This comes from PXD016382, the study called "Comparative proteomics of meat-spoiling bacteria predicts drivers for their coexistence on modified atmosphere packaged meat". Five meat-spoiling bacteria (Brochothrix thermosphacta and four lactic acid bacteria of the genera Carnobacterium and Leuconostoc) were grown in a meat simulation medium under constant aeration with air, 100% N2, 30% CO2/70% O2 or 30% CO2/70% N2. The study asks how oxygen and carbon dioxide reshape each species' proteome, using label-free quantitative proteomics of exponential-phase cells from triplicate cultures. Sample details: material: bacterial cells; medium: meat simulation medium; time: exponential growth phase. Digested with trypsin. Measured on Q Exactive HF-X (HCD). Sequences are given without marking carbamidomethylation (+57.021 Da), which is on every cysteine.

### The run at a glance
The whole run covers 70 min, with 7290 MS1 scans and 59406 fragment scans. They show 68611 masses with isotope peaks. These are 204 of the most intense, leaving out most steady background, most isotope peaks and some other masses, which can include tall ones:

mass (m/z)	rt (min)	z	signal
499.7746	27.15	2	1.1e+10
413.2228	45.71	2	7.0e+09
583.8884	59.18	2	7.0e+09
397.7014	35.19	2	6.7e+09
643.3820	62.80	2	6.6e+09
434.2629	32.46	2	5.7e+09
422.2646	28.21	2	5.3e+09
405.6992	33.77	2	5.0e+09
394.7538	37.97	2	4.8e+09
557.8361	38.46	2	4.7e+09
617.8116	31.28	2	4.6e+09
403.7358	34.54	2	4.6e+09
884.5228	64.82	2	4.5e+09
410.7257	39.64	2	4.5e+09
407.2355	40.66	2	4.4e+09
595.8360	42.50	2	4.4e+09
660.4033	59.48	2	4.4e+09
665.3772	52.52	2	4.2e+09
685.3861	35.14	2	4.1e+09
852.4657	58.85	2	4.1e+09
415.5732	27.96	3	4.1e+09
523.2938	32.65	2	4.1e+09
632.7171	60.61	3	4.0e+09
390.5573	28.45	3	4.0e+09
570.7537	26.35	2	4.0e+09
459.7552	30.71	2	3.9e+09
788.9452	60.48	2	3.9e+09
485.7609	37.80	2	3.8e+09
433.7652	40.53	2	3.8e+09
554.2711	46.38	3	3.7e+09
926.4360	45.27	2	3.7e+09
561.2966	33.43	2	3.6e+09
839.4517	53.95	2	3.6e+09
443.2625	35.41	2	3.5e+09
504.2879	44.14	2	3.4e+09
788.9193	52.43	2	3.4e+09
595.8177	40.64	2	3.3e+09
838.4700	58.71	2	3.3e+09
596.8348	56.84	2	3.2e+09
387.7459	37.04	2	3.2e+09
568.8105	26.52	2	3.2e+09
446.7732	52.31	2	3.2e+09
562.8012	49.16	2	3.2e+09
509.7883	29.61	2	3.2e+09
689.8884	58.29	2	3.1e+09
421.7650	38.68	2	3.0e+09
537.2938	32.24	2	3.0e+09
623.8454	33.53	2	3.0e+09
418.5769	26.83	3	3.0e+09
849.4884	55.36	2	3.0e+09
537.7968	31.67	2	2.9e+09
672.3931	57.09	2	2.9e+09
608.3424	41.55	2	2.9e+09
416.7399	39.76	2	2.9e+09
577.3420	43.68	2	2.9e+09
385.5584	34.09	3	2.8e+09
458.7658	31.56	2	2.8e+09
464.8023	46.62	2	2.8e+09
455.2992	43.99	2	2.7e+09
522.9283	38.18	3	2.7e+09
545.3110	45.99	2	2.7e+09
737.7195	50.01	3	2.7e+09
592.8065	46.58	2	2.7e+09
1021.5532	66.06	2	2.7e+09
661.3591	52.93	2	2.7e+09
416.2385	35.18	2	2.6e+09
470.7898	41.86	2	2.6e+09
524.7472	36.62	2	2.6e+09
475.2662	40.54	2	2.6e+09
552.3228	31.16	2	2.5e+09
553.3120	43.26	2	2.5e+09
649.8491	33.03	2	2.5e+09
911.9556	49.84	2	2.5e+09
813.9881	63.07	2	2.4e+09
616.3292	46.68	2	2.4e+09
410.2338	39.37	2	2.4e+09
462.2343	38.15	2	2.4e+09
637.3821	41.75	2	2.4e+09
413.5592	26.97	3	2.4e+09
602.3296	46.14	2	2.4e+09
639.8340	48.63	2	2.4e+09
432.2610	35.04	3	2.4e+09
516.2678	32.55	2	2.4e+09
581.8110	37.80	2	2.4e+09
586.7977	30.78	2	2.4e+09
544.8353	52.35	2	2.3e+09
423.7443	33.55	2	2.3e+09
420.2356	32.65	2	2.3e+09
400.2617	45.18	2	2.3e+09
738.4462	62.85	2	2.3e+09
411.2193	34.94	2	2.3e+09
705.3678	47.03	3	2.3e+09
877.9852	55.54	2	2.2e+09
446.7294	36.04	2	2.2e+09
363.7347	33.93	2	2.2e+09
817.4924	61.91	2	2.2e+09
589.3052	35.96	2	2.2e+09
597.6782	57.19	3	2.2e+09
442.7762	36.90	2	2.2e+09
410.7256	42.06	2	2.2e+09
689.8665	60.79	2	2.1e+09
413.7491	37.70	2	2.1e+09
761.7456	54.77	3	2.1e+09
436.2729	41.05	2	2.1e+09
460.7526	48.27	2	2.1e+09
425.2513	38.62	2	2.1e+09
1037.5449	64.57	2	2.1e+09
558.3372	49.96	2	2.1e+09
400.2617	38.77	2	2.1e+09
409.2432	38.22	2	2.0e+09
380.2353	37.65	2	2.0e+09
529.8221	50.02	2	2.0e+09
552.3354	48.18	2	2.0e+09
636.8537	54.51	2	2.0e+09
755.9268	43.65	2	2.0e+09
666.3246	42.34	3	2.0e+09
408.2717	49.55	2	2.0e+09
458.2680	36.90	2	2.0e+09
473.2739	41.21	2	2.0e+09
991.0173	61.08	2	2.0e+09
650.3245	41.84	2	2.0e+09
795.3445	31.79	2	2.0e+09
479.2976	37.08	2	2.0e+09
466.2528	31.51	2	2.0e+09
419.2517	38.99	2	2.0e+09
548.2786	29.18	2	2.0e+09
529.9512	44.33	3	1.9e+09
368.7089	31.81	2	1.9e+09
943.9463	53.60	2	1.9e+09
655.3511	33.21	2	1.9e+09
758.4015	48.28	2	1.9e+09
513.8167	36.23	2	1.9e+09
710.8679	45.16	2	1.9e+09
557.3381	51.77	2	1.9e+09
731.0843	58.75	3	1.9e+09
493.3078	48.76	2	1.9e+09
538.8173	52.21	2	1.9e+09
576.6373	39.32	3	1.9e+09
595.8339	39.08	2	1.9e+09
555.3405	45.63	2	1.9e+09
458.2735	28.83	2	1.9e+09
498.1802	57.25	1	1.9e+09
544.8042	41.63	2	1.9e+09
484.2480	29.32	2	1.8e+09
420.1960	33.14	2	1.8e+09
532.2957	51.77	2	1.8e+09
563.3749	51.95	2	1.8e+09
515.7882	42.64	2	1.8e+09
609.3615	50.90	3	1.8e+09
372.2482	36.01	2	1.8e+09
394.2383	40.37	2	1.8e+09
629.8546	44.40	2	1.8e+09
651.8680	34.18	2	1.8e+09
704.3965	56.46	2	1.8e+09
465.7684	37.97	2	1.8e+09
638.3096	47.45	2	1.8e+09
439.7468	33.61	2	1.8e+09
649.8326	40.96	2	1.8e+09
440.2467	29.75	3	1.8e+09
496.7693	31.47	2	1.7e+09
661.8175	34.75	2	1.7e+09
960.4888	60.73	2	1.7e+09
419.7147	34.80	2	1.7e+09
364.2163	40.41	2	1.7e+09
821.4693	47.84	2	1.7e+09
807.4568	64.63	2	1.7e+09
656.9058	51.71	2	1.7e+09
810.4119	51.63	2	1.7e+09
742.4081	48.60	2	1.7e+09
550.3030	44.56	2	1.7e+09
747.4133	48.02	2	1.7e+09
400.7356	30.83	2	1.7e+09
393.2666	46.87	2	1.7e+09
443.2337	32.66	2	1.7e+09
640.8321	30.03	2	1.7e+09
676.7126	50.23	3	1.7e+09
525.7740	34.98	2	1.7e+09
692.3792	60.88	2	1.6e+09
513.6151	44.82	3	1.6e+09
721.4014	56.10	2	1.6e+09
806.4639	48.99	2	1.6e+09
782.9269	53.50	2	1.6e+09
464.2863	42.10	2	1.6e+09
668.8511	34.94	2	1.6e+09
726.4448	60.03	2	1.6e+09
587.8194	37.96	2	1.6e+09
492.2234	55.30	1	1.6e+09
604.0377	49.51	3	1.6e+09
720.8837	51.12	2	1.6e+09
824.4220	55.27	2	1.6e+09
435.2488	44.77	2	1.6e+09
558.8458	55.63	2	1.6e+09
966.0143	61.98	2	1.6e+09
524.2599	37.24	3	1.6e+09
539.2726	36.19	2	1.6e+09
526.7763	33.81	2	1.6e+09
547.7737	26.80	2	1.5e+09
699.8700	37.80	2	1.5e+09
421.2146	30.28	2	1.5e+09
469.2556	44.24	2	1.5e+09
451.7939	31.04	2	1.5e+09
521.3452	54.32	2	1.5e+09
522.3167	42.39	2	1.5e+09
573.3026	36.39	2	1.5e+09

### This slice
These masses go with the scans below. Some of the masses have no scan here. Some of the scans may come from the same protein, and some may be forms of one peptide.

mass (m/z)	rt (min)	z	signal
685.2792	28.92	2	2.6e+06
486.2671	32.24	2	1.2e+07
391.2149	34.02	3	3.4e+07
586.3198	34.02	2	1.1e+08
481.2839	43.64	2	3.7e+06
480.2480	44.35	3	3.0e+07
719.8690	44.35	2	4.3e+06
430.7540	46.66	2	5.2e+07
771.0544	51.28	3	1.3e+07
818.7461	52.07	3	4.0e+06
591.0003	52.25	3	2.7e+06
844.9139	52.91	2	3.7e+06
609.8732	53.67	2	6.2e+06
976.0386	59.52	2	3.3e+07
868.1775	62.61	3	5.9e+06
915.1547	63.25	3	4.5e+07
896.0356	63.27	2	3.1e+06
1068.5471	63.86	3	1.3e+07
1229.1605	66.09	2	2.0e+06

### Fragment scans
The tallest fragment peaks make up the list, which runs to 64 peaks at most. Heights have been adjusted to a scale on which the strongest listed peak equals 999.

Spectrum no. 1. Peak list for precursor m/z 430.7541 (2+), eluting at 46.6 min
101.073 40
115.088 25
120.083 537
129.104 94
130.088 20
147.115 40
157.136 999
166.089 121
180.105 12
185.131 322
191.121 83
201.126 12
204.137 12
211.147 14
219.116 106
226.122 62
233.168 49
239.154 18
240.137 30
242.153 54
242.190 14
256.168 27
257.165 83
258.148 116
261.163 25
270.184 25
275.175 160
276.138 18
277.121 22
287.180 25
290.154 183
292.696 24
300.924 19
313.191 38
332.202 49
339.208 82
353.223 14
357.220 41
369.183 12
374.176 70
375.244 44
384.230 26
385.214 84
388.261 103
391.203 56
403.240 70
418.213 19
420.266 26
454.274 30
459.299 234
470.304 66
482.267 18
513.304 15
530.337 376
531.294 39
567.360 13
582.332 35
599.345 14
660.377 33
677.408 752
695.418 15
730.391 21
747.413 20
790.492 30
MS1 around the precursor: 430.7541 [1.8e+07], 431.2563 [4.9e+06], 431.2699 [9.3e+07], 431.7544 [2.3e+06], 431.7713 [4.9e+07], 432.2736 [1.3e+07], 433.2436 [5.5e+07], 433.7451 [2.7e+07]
Rank 1: IKDLPQF, very high
Protein: Pullulanase (BTBSAS_10323, A0A2X0QCU2)
Assigned peaks: y1 (166.089) | y3 (391.203) | y6 (747.413) | b2 (242.190) | b3 (357.220) | b4 (470.304) | b5 (567.360) | b6 (695.418) | y2-H2O (276.138) | y2-NH3 (277.121) | y3-NH3 (374.176) | y6-NH3 (730.391) | b3-H2O (339.208) | b5-H2O^2+ (275.175) | b6-H2O (677.408) | internal KDLP (454.274) | Imm-Q (101.073) | Imm-F (120.083)

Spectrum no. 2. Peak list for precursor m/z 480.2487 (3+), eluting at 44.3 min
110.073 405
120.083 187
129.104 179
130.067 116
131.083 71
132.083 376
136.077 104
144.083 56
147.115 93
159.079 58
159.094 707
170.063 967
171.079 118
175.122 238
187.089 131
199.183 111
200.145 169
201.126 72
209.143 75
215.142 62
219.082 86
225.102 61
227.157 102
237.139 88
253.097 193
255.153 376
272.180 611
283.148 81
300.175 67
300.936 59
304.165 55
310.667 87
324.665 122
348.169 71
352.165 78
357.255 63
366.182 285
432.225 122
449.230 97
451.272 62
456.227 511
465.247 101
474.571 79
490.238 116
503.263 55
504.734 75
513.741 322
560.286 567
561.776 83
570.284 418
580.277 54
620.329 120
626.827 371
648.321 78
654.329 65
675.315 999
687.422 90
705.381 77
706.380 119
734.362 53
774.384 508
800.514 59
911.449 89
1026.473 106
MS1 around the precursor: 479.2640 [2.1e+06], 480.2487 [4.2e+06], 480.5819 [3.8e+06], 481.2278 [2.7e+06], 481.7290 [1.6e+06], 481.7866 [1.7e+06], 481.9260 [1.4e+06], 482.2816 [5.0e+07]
Rank 1: WILDHVDGAQER, very high
Protein: Glycerol kinase (glpK, A0A1D2L3N7)
Assigned peaks: y1 (175.122) | y2 (304.165) | y3 (432.225) | y4 (503.263) | y5 (560.286) | y6 (675.315) | y7 (774.384) | y8 (911.449) | y8^2+ (456.227) | y9 (1026.473) | y9^2+ (513.741) | y10^2+ (570.284) | y11^2+ (626.827) | b2 (300.175) | y9-H2O^2+ (504.734) | y10-NH3^2+ (561.776) | a2 (272.180) | p-NH3^3+ (474.571) | internal HV-CO (209.143) | internal DH-CO (225.102) | internal HV (237.139) | internal DH (253.097) | internal DHV (352.165) | internal LDH (366.182) | Imm-H (110.073) | Imm-W (159.094)

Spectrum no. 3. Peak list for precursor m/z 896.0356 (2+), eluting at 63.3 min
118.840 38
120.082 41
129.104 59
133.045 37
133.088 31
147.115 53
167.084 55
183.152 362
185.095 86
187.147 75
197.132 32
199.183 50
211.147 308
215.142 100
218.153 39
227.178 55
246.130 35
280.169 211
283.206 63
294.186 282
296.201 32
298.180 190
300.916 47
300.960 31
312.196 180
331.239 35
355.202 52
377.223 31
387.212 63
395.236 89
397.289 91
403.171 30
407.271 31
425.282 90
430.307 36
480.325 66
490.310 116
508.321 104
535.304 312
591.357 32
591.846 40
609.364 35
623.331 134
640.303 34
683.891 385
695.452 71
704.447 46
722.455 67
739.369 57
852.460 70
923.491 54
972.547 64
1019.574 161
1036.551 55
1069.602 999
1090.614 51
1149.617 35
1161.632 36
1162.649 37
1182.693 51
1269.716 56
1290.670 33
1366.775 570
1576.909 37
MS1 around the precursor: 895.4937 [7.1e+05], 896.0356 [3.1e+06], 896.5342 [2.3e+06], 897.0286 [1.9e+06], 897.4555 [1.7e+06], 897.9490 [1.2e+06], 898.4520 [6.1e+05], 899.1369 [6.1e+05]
Rank 1: ITPLPSLPPCWVVLAK, high
Protein: 4-diphosphocytidyl-2-C-methyl-D-erythritol kinase (ispE, A0A1D2KTG8)
Assigned peaks: y1 (147.115) | y2 (218.153) | y3 (331.239) | y4 (430.307) | y8 (972.547) | y9 (1069.602) | y9^2+ (535.304) | y10 (1182.693) | y10^2+ (591.846) | y11 (1269.716) | y12 (1366.775) | y12^2+ (683.891) | y14 (1576.909) | b2 (215.142) | b3 (312.196) | b4 (425.282) | b6 (609.364) | b7 (722.455) | y1-H2O (129.104) | b2-H2O (197.132) | b3-H2O (294.186) | b4-H2O (407.271) | b6-H2O (591.357) | b7-H2O (704.447) | a2 (187.147) | a4 (397.289) | internal PS-H2O (167.084) | internal PL-CO (183.152) | internal PS (185.095) | internal PL (211.147) | internal LPS-H2O (280.169) | internal LPS (298.180) | internal PLPS (395.236) | internal PLPSL (508.321) | internal PPCWV (640.303) | internal PPCWVV (739.369) | Imm-C(cam) (133.045)

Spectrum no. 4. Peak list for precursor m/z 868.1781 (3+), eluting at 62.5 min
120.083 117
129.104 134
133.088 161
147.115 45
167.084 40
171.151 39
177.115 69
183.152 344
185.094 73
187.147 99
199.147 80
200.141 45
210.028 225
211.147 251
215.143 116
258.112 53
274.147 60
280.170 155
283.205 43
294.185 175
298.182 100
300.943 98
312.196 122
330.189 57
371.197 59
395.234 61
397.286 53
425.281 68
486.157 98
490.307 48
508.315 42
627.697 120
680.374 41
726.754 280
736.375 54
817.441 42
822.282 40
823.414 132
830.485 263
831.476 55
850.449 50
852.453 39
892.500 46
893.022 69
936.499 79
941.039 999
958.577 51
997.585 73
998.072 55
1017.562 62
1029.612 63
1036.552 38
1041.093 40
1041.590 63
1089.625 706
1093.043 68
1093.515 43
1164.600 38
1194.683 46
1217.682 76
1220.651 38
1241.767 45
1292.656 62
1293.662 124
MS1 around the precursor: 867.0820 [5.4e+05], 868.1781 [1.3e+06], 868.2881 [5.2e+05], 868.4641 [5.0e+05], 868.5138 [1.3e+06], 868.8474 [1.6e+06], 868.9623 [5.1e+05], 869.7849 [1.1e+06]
Relative to scan 3, the neutral mass is about 811.46 Da heavier. Recurring here: scan 3's b2, b3 and b4. Shifted by that mass, divided by the ion's charge: that scan's y1 to 958.577 (y9 here), y2 to 1029.612 (y10 here), y4 to 1241.767 (y12 here), y9^2+ to 941.039 (y17^2+ here), y10^2+ to 997.585 (y18^2+ here).
Rank 1: ITPLPSLPPCWVVLAKPAISVSTR, high
Protein: 4-diphosphocytidyl-2-C-methyl-D-erythritol kinase (ispE, A0A1D2KTG8)
Assigned peaks: y8 (830.485) | y9 (958.577) | y10 (1029.612) | y12 (1241.767) | y16^2+ (892.500) | y17^2+ (941.039) | y18^2+ (997.585) | y19^2+ (1041.093) | y20^2+ (1089.625) | y22^2+ (1194.683) | b2 (215.143) | b3 (312.196) | b4 (425.281) | b3-H2O (294.185) | a2 (187.147) | a4 (397.286) | internal PS-H2O (167.084) | internal VV-CO (171.151) | internal PL-CO (183.152) | internal PS (185.094) | internal VV (199.147) | internal AK (200.141) | internal PL (211.147) | internal LPS-H2O (280.170) | internal LPS (298.182) | internal PLPS (395.234) | y19^2+ isotope (1041.590)

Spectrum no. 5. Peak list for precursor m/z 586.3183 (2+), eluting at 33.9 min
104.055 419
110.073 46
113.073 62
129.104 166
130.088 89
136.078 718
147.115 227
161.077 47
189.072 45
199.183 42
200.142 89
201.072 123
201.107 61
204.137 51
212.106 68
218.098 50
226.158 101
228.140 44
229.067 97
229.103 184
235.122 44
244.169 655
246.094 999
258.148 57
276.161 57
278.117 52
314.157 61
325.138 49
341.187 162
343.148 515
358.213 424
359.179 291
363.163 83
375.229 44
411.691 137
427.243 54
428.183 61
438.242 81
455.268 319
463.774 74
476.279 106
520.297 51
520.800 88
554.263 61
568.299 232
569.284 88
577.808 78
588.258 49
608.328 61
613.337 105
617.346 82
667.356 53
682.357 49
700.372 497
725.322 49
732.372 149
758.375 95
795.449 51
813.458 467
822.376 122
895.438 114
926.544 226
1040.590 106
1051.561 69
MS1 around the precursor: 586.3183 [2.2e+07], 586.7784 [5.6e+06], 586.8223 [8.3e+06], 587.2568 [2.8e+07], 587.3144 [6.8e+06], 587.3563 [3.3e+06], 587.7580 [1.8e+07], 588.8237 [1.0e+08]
Rank 1: MNIISHTVEK, very high
Protein: Pullulanase (BTBSAS_10323, A0A2X0QCU2)
Assigned peaks: y1 (147.115) | y2 (276.161) | y3 (375.229) | y4 (476.279) | y5 (613.337) | y6 (700.372) | y7 (813.458) | y8 (926.544) | y8^2+ (463.774) | y9 (1040.590) | y9^2+ (520.800) | b2 (246.094) | b3 (359.179) | y1-H2O (129.104) | y1-NH3 (130.088) | y2-H2O (258.148) | y6-H2O (682.357) | y7-H2O (795.449) | b2-NH3 (229.067) | a2 (218.098) | p-NH3^2+ (577.808) | Imm-M (104.055) | Imm-H (110.073)

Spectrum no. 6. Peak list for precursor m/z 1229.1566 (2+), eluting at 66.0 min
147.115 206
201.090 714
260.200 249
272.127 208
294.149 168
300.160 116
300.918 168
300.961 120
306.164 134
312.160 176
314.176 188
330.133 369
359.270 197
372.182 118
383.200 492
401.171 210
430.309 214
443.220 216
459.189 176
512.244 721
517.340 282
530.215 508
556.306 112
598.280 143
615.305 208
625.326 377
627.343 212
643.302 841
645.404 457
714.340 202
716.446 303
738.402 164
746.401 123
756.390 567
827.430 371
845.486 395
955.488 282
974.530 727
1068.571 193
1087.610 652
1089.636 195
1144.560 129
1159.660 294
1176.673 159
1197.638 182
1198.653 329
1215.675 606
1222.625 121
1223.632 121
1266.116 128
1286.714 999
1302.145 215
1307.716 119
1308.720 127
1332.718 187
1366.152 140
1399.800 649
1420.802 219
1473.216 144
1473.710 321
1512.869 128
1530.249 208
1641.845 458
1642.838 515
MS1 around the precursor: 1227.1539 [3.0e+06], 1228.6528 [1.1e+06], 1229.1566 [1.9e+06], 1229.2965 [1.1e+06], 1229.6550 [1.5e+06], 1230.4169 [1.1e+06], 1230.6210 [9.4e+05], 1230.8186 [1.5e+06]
Rank 1: QFEAFGADAVLMSGTGPTVFAIVK isolated at M+1, moderate
Protein: 4-diphosphocytidyl-2-C-methyl-D-erythritol kinase (ispE, A0A1D2KTG8), if the peptide is right
Assigned peaks: y1 (147.115) | y3 (359.270) | y4 (430.309) | y11 (1089.636) | y12 (1176.673) | y13 (1307.716) | y14 (1420.802) | y12-NH3 (1159.660) | b4-NH3 (459.189) | y13 isotope (1308.720)

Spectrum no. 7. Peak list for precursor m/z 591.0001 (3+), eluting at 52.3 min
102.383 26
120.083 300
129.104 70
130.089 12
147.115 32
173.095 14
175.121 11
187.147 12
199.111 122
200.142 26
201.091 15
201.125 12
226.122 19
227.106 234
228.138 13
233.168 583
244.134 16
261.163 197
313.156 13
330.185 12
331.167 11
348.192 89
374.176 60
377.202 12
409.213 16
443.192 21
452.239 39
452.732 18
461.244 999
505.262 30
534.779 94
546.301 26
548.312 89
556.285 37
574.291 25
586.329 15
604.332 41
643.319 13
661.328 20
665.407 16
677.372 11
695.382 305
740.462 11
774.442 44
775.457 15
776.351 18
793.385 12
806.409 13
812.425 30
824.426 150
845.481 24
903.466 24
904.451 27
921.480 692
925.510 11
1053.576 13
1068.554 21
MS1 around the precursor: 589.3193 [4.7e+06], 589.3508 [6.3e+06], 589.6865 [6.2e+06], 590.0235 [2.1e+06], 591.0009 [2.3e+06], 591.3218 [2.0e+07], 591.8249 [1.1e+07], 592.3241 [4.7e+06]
Rank 1: VKGETAPEIAGIVQAMR isolated at M+1, high
Protein: Anthranilate phosphoribosyltransferase (trpD, A0A1D2K6K4)
Assigned peaks: y1 (175.121) | y3 (377.202) | y4 (505.262) | y5 (604.332) | y7 (774.442) | y8 (845.481) | b6 (586.329) | b8 (812.425) | b9 (925.510) | b11 (1053.576) | b4-NH3^2+ (199.111)

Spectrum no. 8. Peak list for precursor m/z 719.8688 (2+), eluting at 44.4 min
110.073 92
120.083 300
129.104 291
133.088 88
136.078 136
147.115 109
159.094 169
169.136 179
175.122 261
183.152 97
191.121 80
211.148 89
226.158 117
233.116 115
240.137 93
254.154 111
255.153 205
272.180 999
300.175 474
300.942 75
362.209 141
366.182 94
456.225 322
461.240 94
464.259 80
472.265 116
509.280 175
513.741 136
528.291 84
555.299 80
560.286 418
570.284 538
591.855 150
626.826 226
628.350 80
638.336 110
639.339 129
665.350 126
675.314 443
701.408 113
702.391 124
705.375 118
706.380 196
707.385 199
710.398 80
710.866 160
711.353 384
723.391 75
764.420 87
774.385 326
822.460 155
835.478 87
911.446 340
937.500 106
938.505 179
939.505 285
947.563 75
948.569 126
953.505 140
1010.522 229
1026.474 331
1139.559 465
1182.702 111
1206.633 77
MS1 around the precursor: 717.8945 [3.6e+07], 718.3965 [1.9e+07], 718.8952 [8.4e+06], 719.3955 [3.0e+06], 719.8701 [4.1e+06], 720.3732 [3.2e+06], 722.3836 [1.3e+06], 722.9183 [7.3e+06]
Same neutral mass as scan 2, at another charge and at about the same time. Recurring here: that scan's y6, y7, y8, y8^2+, y9, y9^2+, y10^2+ and y11^2+.
Rank 1: WILDHVDGAQER, very high
Protein: Glycerol kinase (glpK, A0A1D2L3N7)
Assigned peaks: y1 (175.122) | y5 (560.286) | y6 (675.314) | y7 (774.385) | y8 (911.446) | y8^2+ (456.225) | y9 (1026.474) | y9^2+ (513.741) | y10 (1139.559) | y10^2+ (570.284) | y11^2+ (626.826) | b2 (300.175) | b4 (528.291) | b5 (665.350) | b6 (764.420) | a2 (272.180) | p-H2O^2+ (710.866) | p-NH3^2+ (711.353) | internal LDH (366.182) | Imm-H (110.073) | Imm-W (159.094)

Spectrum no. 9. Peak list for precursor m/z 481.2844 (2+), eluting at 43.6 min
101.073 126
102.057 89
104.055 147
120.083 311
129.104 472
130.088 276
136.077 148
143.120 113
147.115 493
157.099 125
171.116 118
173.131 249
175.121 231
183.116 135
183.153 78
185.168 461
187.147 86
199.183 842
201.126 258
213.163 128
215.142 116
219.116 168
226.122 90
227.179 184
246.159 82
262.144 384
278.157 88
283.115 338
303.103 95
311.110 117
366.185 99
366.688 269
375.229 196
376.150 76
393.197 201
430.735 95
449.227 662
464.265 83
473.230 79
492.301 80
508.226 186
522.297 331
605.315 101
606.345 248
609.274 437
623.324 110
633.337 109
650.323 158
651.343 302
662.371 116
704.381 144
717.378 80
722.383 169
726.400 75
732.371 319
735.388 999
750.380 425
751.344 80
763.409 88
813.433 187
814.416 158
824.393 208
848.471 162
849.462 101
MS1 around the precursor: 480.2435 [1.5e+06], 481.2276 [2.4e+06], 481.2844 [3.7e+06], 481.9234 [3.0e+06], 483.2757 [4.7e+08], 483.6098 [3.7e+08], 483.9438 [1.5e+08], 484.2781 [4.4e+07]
Rank 1: LIENFVAR, very high
Protein: Anthranilate phosphoribosyltransferase (trpD, A0A1D2K6K4)
Assigned peaks: y1 (175.121) | y2 (246.159) | y4 (492.301) | y5 (606.345) | y6 (735.388) | y7 (848.471) | b2 (227.179) | y6-H2O (717.378) | a2 (199.183) | Imm-E (102.057) | Imm-F (120.083)

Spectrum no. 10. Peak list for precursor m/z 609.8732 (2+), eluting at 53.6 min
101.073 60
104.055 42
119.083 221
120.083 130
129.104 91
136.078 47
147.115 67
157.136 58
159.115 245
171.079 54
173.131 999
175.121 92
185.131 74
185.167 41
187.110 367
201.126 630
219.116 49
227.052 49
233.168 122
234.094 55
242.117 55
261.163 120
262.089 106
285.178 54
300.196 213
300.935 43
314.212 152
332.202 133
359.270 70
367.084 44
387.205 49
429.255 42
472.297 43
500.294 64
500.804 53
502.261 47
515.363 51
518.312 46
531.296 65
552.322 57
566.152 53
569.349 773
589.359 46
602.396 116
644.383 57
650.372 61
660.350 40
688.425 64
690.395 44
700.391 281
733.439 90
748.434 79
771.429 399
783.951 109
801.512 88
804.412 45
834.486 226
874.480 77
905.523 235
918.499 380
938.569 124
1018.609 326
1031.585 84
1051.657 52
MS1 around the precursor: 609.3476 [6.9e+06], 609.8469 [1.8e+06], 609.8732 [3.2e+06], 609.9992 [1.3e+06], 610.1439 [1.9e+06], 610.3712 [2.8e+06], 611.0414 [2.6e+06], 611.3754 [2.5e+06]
Rank 1: TVLATMSGVLVK, high
Protein: Glycerol kinase (glpK, A0A1D2L3N7)
Assigned peaks: y1 (147.115) | y3 (359.270) | y5 (515.363) | y6 (602.396) | y7 (733.439) | y8 (834.486) | y9 (905.523) | y10 (1018.609) | b2 (201.126) | b3 (314.212) | y1-H2O (129.104) | y10-H2O^2+ (500.804) | a2 (173.131) | Imm-M (104.055)

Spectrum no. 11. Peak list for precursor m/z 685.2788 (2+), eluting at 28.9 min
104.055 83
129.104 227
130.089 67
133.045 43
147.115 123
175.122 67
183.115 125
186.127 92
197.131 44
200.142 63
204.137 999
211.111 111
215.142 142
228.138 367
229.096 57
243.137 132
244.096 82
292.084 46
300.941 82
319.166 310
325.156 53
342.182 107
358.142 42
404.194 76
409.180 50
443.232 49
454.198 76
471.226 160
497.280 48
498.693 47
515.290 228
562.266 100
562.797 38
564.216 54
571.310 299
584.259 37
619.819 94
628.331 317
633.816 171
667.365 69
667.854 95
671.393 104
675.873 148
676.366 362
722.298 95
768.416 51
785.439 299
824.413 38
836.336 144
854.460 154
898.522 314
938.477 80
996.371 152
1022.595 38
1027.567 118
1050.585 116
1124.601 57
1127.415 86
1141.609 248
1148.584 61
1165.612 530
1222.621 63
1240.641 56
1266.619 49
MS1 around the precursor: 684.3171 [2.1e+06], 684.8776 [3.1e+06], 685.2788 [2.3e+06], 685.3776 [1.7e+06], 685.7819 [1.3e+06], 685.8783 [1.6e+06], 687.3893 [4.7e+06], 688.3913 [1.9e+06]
Rank 1: ELMCNCGTGGDR, high
Protein: Anthranilate phosphoribosyltransferase (trpD, A0A1D2K6K4)
Assigned peaks: y1 (175.122) | y4 (404.194) | y6 (562.266) | y7 (722.298) | y8 (836.336) | y9 (996.371) | y9^2+ (498.693) | y10 (1127.415) | y10^2+ (564.216) | b2 (243.137) | a2 (215.142) | Imm-M (104.055) | Imm-C(cam) (133.045)
Probable second peptide in the scan: LNNELNRPVDGK, charge 2, m/z 684.88; its peaks: y1 (147.115) | y2 (204.137) | b2 (228.138) | y3 (319.166) | b3 (342.182) | b4 (471.226) | y5 (515.290) | y6 (671.393) | y7 (785.439) | b7 (854.460) | y8 (898.522) | y9 (1027.567) | b9 (1050.585) | y10 (1141.609) | b10 (1165.612)

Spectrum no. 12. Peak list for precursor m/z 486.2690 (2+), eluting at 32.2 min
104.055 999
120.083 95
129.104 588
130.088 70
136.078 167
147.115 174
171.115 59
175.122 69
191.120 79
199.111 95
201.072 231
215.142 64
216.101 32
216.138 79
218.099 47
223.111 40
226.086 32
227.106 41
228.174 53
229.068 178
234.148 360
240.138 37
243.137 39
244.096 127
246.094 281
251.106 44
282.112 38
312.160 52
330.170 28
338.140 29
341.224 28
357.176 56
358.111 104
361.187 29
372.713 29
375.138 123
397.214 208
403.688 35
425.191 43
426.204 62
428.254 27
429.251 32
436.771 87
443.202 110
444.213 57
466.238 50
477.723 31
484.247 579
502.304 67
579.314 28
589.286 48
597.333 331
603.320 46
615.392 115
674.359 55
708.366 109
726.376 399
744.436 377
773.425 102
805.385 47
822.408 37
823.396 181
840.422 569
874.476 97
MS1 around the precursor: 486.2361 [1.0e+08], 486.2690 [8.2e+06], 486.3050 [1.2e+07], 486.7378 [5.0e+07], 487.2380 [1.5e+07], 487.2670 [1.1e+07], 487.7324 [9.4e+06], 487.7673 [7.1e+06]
Rank 1: PTGIIEGER, low
Protein: Pullulanase (BTBSAS_10323, A0A2X0QCU2), if the peptide is right
Assigned peaks: y1 (175.122) | y3 (361.187) | y5 (603.320) | y7 (773.425) | y8 (874.476) | b2 (199.111) | a2 (171.115)

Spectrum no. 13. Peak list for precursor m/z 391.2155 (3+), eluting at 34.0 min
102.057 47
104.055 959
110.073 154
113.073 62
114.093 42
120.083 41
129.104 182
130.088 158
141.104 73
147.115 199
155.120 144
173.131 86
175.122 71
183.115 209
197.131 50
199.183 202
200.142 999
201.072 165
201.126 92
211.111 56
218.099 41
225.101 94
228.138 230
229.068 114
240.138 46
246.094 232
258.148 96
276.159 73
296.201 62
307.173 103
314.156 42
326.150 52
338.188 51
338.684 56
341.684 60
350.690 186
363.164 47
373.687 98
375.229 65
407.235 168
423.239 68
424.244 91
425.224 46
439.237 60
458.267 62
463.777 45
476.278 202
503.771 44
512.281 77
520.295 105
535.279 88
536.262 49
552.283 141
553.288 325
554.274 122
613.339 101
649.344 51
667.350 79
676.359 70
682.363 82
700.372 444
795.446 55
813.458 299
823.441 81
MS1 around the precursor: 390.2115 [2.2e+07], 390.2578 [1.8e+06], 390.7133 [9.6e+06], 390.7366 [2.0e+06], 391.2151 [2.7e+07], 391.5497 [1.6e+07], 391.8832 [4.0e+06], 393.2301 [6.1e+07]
Same neutral mass as scan 5, in a different charge state and at about the same time. Recurring here: that scan's y1, y2, y3, y4, y5, y6, y7 and y8^2+.
Rank 1: MNIISHTVEK, very high
Protein: Pullulanase (BTBSAS_10323, A0A2X0QCU2)
Assigned peaks: y1 (147.115) | y2 (276.159) | y3 (375.229) | y4 (476.278) | y5 (613.339) | y5^2+ (307.173) | y6 (700.372) | y6^2+ (350.690) | y7 (813.458) | y7^2+ (407.235) | y8^2+ (463.777) | b2 (246.094) | y1-H2O (129.104) | y1-NH3 (130.088) | y2-H2O (258.148) | y4-H2O (458.267) | y6-H2O (682.363) | y6-H2O^2+ (341.684) | y7-H2O (795.446) | y9-NH3^2+ (512.281) | b2-NH3 (229.068) | a2 (218.099) | internal IS-CO (173.131) | internal IS-H2O (183.115) | internal NI-CO (200.142) | internal IS (201.126) | internal SH (225.101) | internal NI (228.138) | internal SHT (326.150) | internal ISH (338.188) | internal SHTV (425.224) | internal ISHT (439.237) | Imm-E (102.057) | Imm-M (104.055) | Imm-H (110.073)

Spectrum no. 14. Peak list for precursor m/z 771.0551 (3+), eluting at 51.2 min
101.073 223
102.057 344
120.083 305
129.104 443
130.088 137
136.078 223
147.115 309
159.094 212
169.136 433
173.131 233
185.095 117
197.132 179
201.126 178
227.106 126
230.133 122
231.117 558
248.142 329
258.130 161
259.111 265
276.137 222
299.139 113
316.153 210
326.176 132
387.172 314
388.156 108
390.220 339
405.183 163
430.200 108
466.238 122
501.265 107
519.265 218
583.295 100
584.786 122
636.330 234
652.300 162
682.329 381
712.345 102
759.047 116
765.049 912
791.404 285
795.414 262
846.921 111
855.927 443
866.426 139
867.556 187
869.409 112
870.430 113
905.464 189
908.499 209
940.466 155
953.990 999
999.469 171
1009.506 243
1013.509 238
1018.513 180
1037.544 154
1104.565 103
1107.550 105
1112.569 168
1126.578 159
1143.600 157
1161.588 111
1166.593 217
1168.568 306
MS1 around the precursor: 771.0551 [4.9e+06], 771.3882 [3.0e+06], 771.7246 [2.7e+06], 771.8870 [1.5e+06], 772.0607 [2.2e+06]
Rank 1: QFEPVEGTEKEELLYEGWK, very high
Protein: Glycerol kinase (glpK, A0A1D2L3N7)
Assigned peaks: y1 (147.115) | y3 (390.220) | y4 (519.265) | y5 (682.329) | y6 (795.414) | y7 (908.499) | y8 (1037.544) | y9 (1166.593) | y13^2+ (791.404) | y14^2+ (855.927) | y15^2+ (905.464) | y16^2+ (953.990) | y16^3+ (636.330) | y17^2+ (1018.513) | b2 (276.137) | b3 (405.183) | y1-H2O (129.104) | y1-NH3 (130.088) | y14-H2O^2+ (846.921) | y17-H2O^2+ (1009.506) | b2-H2O (258.130) | b2-NH3 (259.111) | b3-H2O (387.172) | b3-NH3 (388.156) | b5-H2O (583.295) | b6-H2O (712.345) | a1 (101.073) | a2 (248.142) | p-H2O^3+ (765.049) | internal PV-CO (169.136) | internal PV (197.132) | internal EP (227.106) | internal EPV (326.176) | Imm-E (102.057) | Imm-F (120.083) | Imm-Y (136.078) | Imm-W (159.094)

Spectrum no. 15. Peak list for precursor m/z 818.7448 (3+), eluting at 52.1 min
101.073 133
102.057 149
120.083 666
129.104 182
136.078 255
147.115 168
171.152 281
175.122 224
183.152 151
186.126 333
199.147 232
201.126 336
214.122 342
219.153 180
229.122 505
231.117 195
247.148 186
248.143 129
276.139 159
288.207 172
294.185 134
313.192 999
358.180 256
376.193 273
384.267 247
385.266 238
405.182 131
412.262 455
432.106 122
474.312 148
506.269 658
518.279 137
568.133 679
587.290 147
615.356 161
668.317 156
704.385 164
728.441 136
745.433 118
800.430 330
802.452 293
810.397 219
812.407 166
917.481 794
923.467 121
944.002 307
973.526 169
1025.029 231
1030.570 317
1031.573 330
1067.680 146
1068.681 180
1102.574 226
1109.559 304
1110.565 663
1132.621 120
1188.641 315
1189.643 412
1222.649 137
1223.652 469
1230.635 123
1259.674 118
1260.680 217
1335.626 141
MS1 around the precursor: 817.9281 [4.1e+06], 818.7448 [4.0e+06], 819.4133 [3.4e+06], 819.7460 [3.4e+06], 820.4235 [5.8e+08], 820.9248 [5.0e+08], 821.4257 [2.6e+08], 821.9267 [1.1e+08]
Rank 1: QFEPIEGTEKEELLYEGWQK isolated at M+1, low
Protein: a variant or close relative of Glycerol kinase (glpK, A0A1D2L3N7), if the peptide is right
Assigned peaks: y1 (147.115) | y4 (518.279) | y6 (810.397) | y7 (923.467) | y17^2+ (1025.029) | b2 (276.139) | b3 (405.182) | y1-H2O (129.104) | a1 (101.073) | a2 (248.143) | p-H2O^3+ (812.407) | Imm-E (102.057) | Imm-F (120.083) | Imm-Y (136.078)

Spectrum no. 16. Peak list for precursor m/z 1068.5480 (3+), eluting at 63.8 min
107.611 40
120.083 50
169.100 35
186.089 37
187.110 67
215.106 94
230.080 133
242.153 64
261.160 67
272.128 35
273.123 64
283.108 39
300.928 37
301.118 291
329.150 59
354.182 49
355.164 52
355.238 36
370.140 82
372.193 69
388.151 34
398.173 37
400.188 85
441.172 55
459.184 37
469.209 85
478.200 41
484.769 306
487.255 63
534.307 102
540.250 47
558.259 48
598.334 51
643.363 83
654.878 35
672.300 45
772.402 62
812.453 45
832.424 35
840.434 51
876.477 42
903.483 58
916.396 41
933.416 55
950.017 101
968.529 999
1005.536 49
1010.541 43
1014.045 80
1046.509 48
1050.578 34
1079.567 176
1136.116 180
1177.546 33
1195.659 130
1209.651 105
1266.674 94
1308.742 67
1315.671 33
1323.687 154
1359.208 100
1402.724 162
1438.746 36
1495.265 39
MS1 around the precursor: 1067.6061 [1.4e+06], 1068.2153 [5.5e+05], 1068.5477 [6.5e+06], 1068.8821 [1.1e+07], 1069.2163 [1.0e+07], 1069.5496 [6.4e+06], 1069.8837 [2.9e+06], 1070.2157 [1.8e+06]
Rank 1: VDGGASANNFLMQFQSDLLQVPVERPENK, very high
Protein: Glycerol kinase (glpK, A0A1D2L3N7)
Assigned peaks: y2 (261.160) | y4 (487.255) | y5 (643.363) | y6 (772.402) | y8 (968.529) | y8^2+ (484.769) | y9^2+ (534.307) | y10 (1195.659) | y10^2+ (598.334) | y11 (1308.742) | y11^2+ (654.878) | y14^2+ (812.453) | y15^2+ (876.477) | y16^2+ (950.017) | y17^2+ (1014.045) | y18^2+ (1079.567) | y19^2+ (1136.116) | y20^2+ (1209.651) | y21^2+ (1266.674) | y22^2+ (1323.687) | y23^2+ (1359.208) | y24^2+ (1402.724) | y27^2+ (1495.265) | b2 (215.106) | b3 (272.128) | b4 (329.150) | b5 (400.188) | b7 (558.259) | b8 (672.300) | b10 (933.416) | b11 (1046.509) | b12 (1177.546) | y3-H2O (372.193) | y9-NH3 (1050.578) | y17-NH3^2+ (1005.536) | b6-H2O (469.209) | b7-H2O (540.250) | b10-NH3 (916.396) | a2 (187.110) | internal AN (186.089) | internal DGG (230.080) | internal LQ (242.153) | internal SAN (273.123) | internal DGGA (301.118) | internal LLQ (355.238) | internal FQSD (478.200) | Imm-F (120.083)

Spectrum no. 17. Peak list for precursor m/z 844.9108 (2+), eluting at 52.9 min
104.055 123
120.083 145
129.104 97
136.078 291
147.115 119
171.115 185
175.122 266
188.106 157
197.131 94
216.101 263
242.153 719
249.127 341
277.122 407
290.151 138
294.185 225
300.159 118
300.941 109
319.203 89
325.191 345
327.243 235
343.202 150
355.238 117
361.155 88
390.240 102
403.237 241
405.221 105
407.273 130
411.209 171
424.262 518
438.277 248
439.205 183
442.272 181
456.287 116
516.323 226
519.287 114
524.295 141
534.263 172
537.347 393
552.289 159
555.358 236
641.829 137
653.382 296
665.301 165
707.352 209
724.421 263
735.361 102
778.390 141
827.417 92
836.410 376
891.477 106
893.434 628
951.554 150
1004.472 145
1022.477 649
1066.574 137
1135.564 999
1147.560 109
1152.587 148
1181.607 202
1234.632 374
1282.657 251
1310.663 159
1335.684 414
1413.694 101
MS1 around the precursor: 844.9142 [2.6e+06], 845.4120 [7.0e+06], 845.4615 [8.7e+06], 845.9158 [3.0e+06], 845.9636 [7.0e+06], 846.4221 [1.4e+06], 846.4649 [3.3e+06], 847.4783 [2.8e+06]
Rank 1: NTYGTGGFLLMNTGDK, high
Protein: a variant or close relative of Glycerol kinase (glpK, A0A1D2L3N7)
Assigned peaks: y1 (147.115) | y5 (534.263) | y6 (665.301) | y7 (778.390) | y8 (891.477) | y11 (1152.587) | y13 (1310.663) | b2 (216.101) | y1-H2O (129.104) | y11-NH3 (1135.564) | b3-H2O (361.155) | b9-H2O (893.434) | a2 (188.106) | p-NH3^2+ (836.410) | Imm-M (104.055) | Imm-F (120.083) | Imm-Y (136.078)

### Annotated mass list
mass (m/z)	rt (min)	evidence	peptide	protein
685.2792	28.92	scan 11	ELMCNCGTGGDR	trpD
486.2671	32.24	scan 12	PTGIIEGER (uncertain)	Pullulanase (A0A2X0QCU2), if the peptide is right
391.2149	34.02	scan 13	MNIISHTVEK	Pullulanase (A0A2X0QCU2)
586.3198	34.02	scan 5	MNIISHTVEK	Pullulanase (A0A2X0QCU2)
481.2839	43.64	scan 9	LIENFVAR	trpD
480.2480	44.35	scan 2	WILDHVDGAQER	glpK
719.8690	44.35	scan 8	WILDHVDGAQER	glpK
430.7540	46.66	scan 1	IKDLPQF	Pullulanase (A0A2X0QCU2)
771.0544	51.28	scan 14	QFEPVEGTEKEELLYEGWK	glpK
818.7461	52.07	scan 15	QFEPIEGTEKEELLYEGWQK isolated at M+1 (uncertain)	a variant or close relative of glpK, if the peptide is right
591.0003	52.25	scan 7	VKGETAPEIAGIVQAMR isolated at M+1	trpD
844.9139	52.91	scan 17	NTYGTGGFLLMNTGDK	a variant or close relative of glpK
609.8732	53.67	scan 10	TVLATMSGVLVK	glpK
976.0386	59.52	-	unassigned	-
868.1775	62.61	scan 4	ITPLPSLPPCWVVLAKPAISVSTR	ispE
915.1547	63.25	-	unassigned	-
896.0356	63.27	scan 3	ITPLPSLPPCWVVLAK	ispE
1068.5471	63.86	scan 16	VDGGASANNFLMQFQSDLLQVPVERPENK	glpK
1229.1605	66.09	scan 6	QFEAFGADAVLMSGTGPTVFAIVK isolated at M+1 (uncertain)	ispE, if the peptide is right

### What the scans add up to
- Scans 1, 5 and 13: 2 peptides of Pullulanase (BTBSAS_10323, A0A2X0QCU2). These scans cover residues 1-10 and 92-98 of its 98 residues. Scan 12 may belong here too.
- Scans 2, 8, 10, 14, 16 and 17: 5 peptides of Glycerol kinase (glpK, A0A1D2L3N7) or of its close relatives. Scan 15 may belong here too.
- Scans 3 and 4: 2 peptides of 4-diphosphocytidyl-2-C-methyl-D-erythritol kinase (ispE, A0A1D2KTG8). These scans cover residues 155-178 of its 287 residues. Scan 6 may belong here too.
- Scans 7, 9 and 11: 3 peptides of Anthranilate phosphoribosyltransferase (trpD, A0A1D2K6K4). These scans cover residues 181-188, 239-255 and 267-278 of its 532 residues.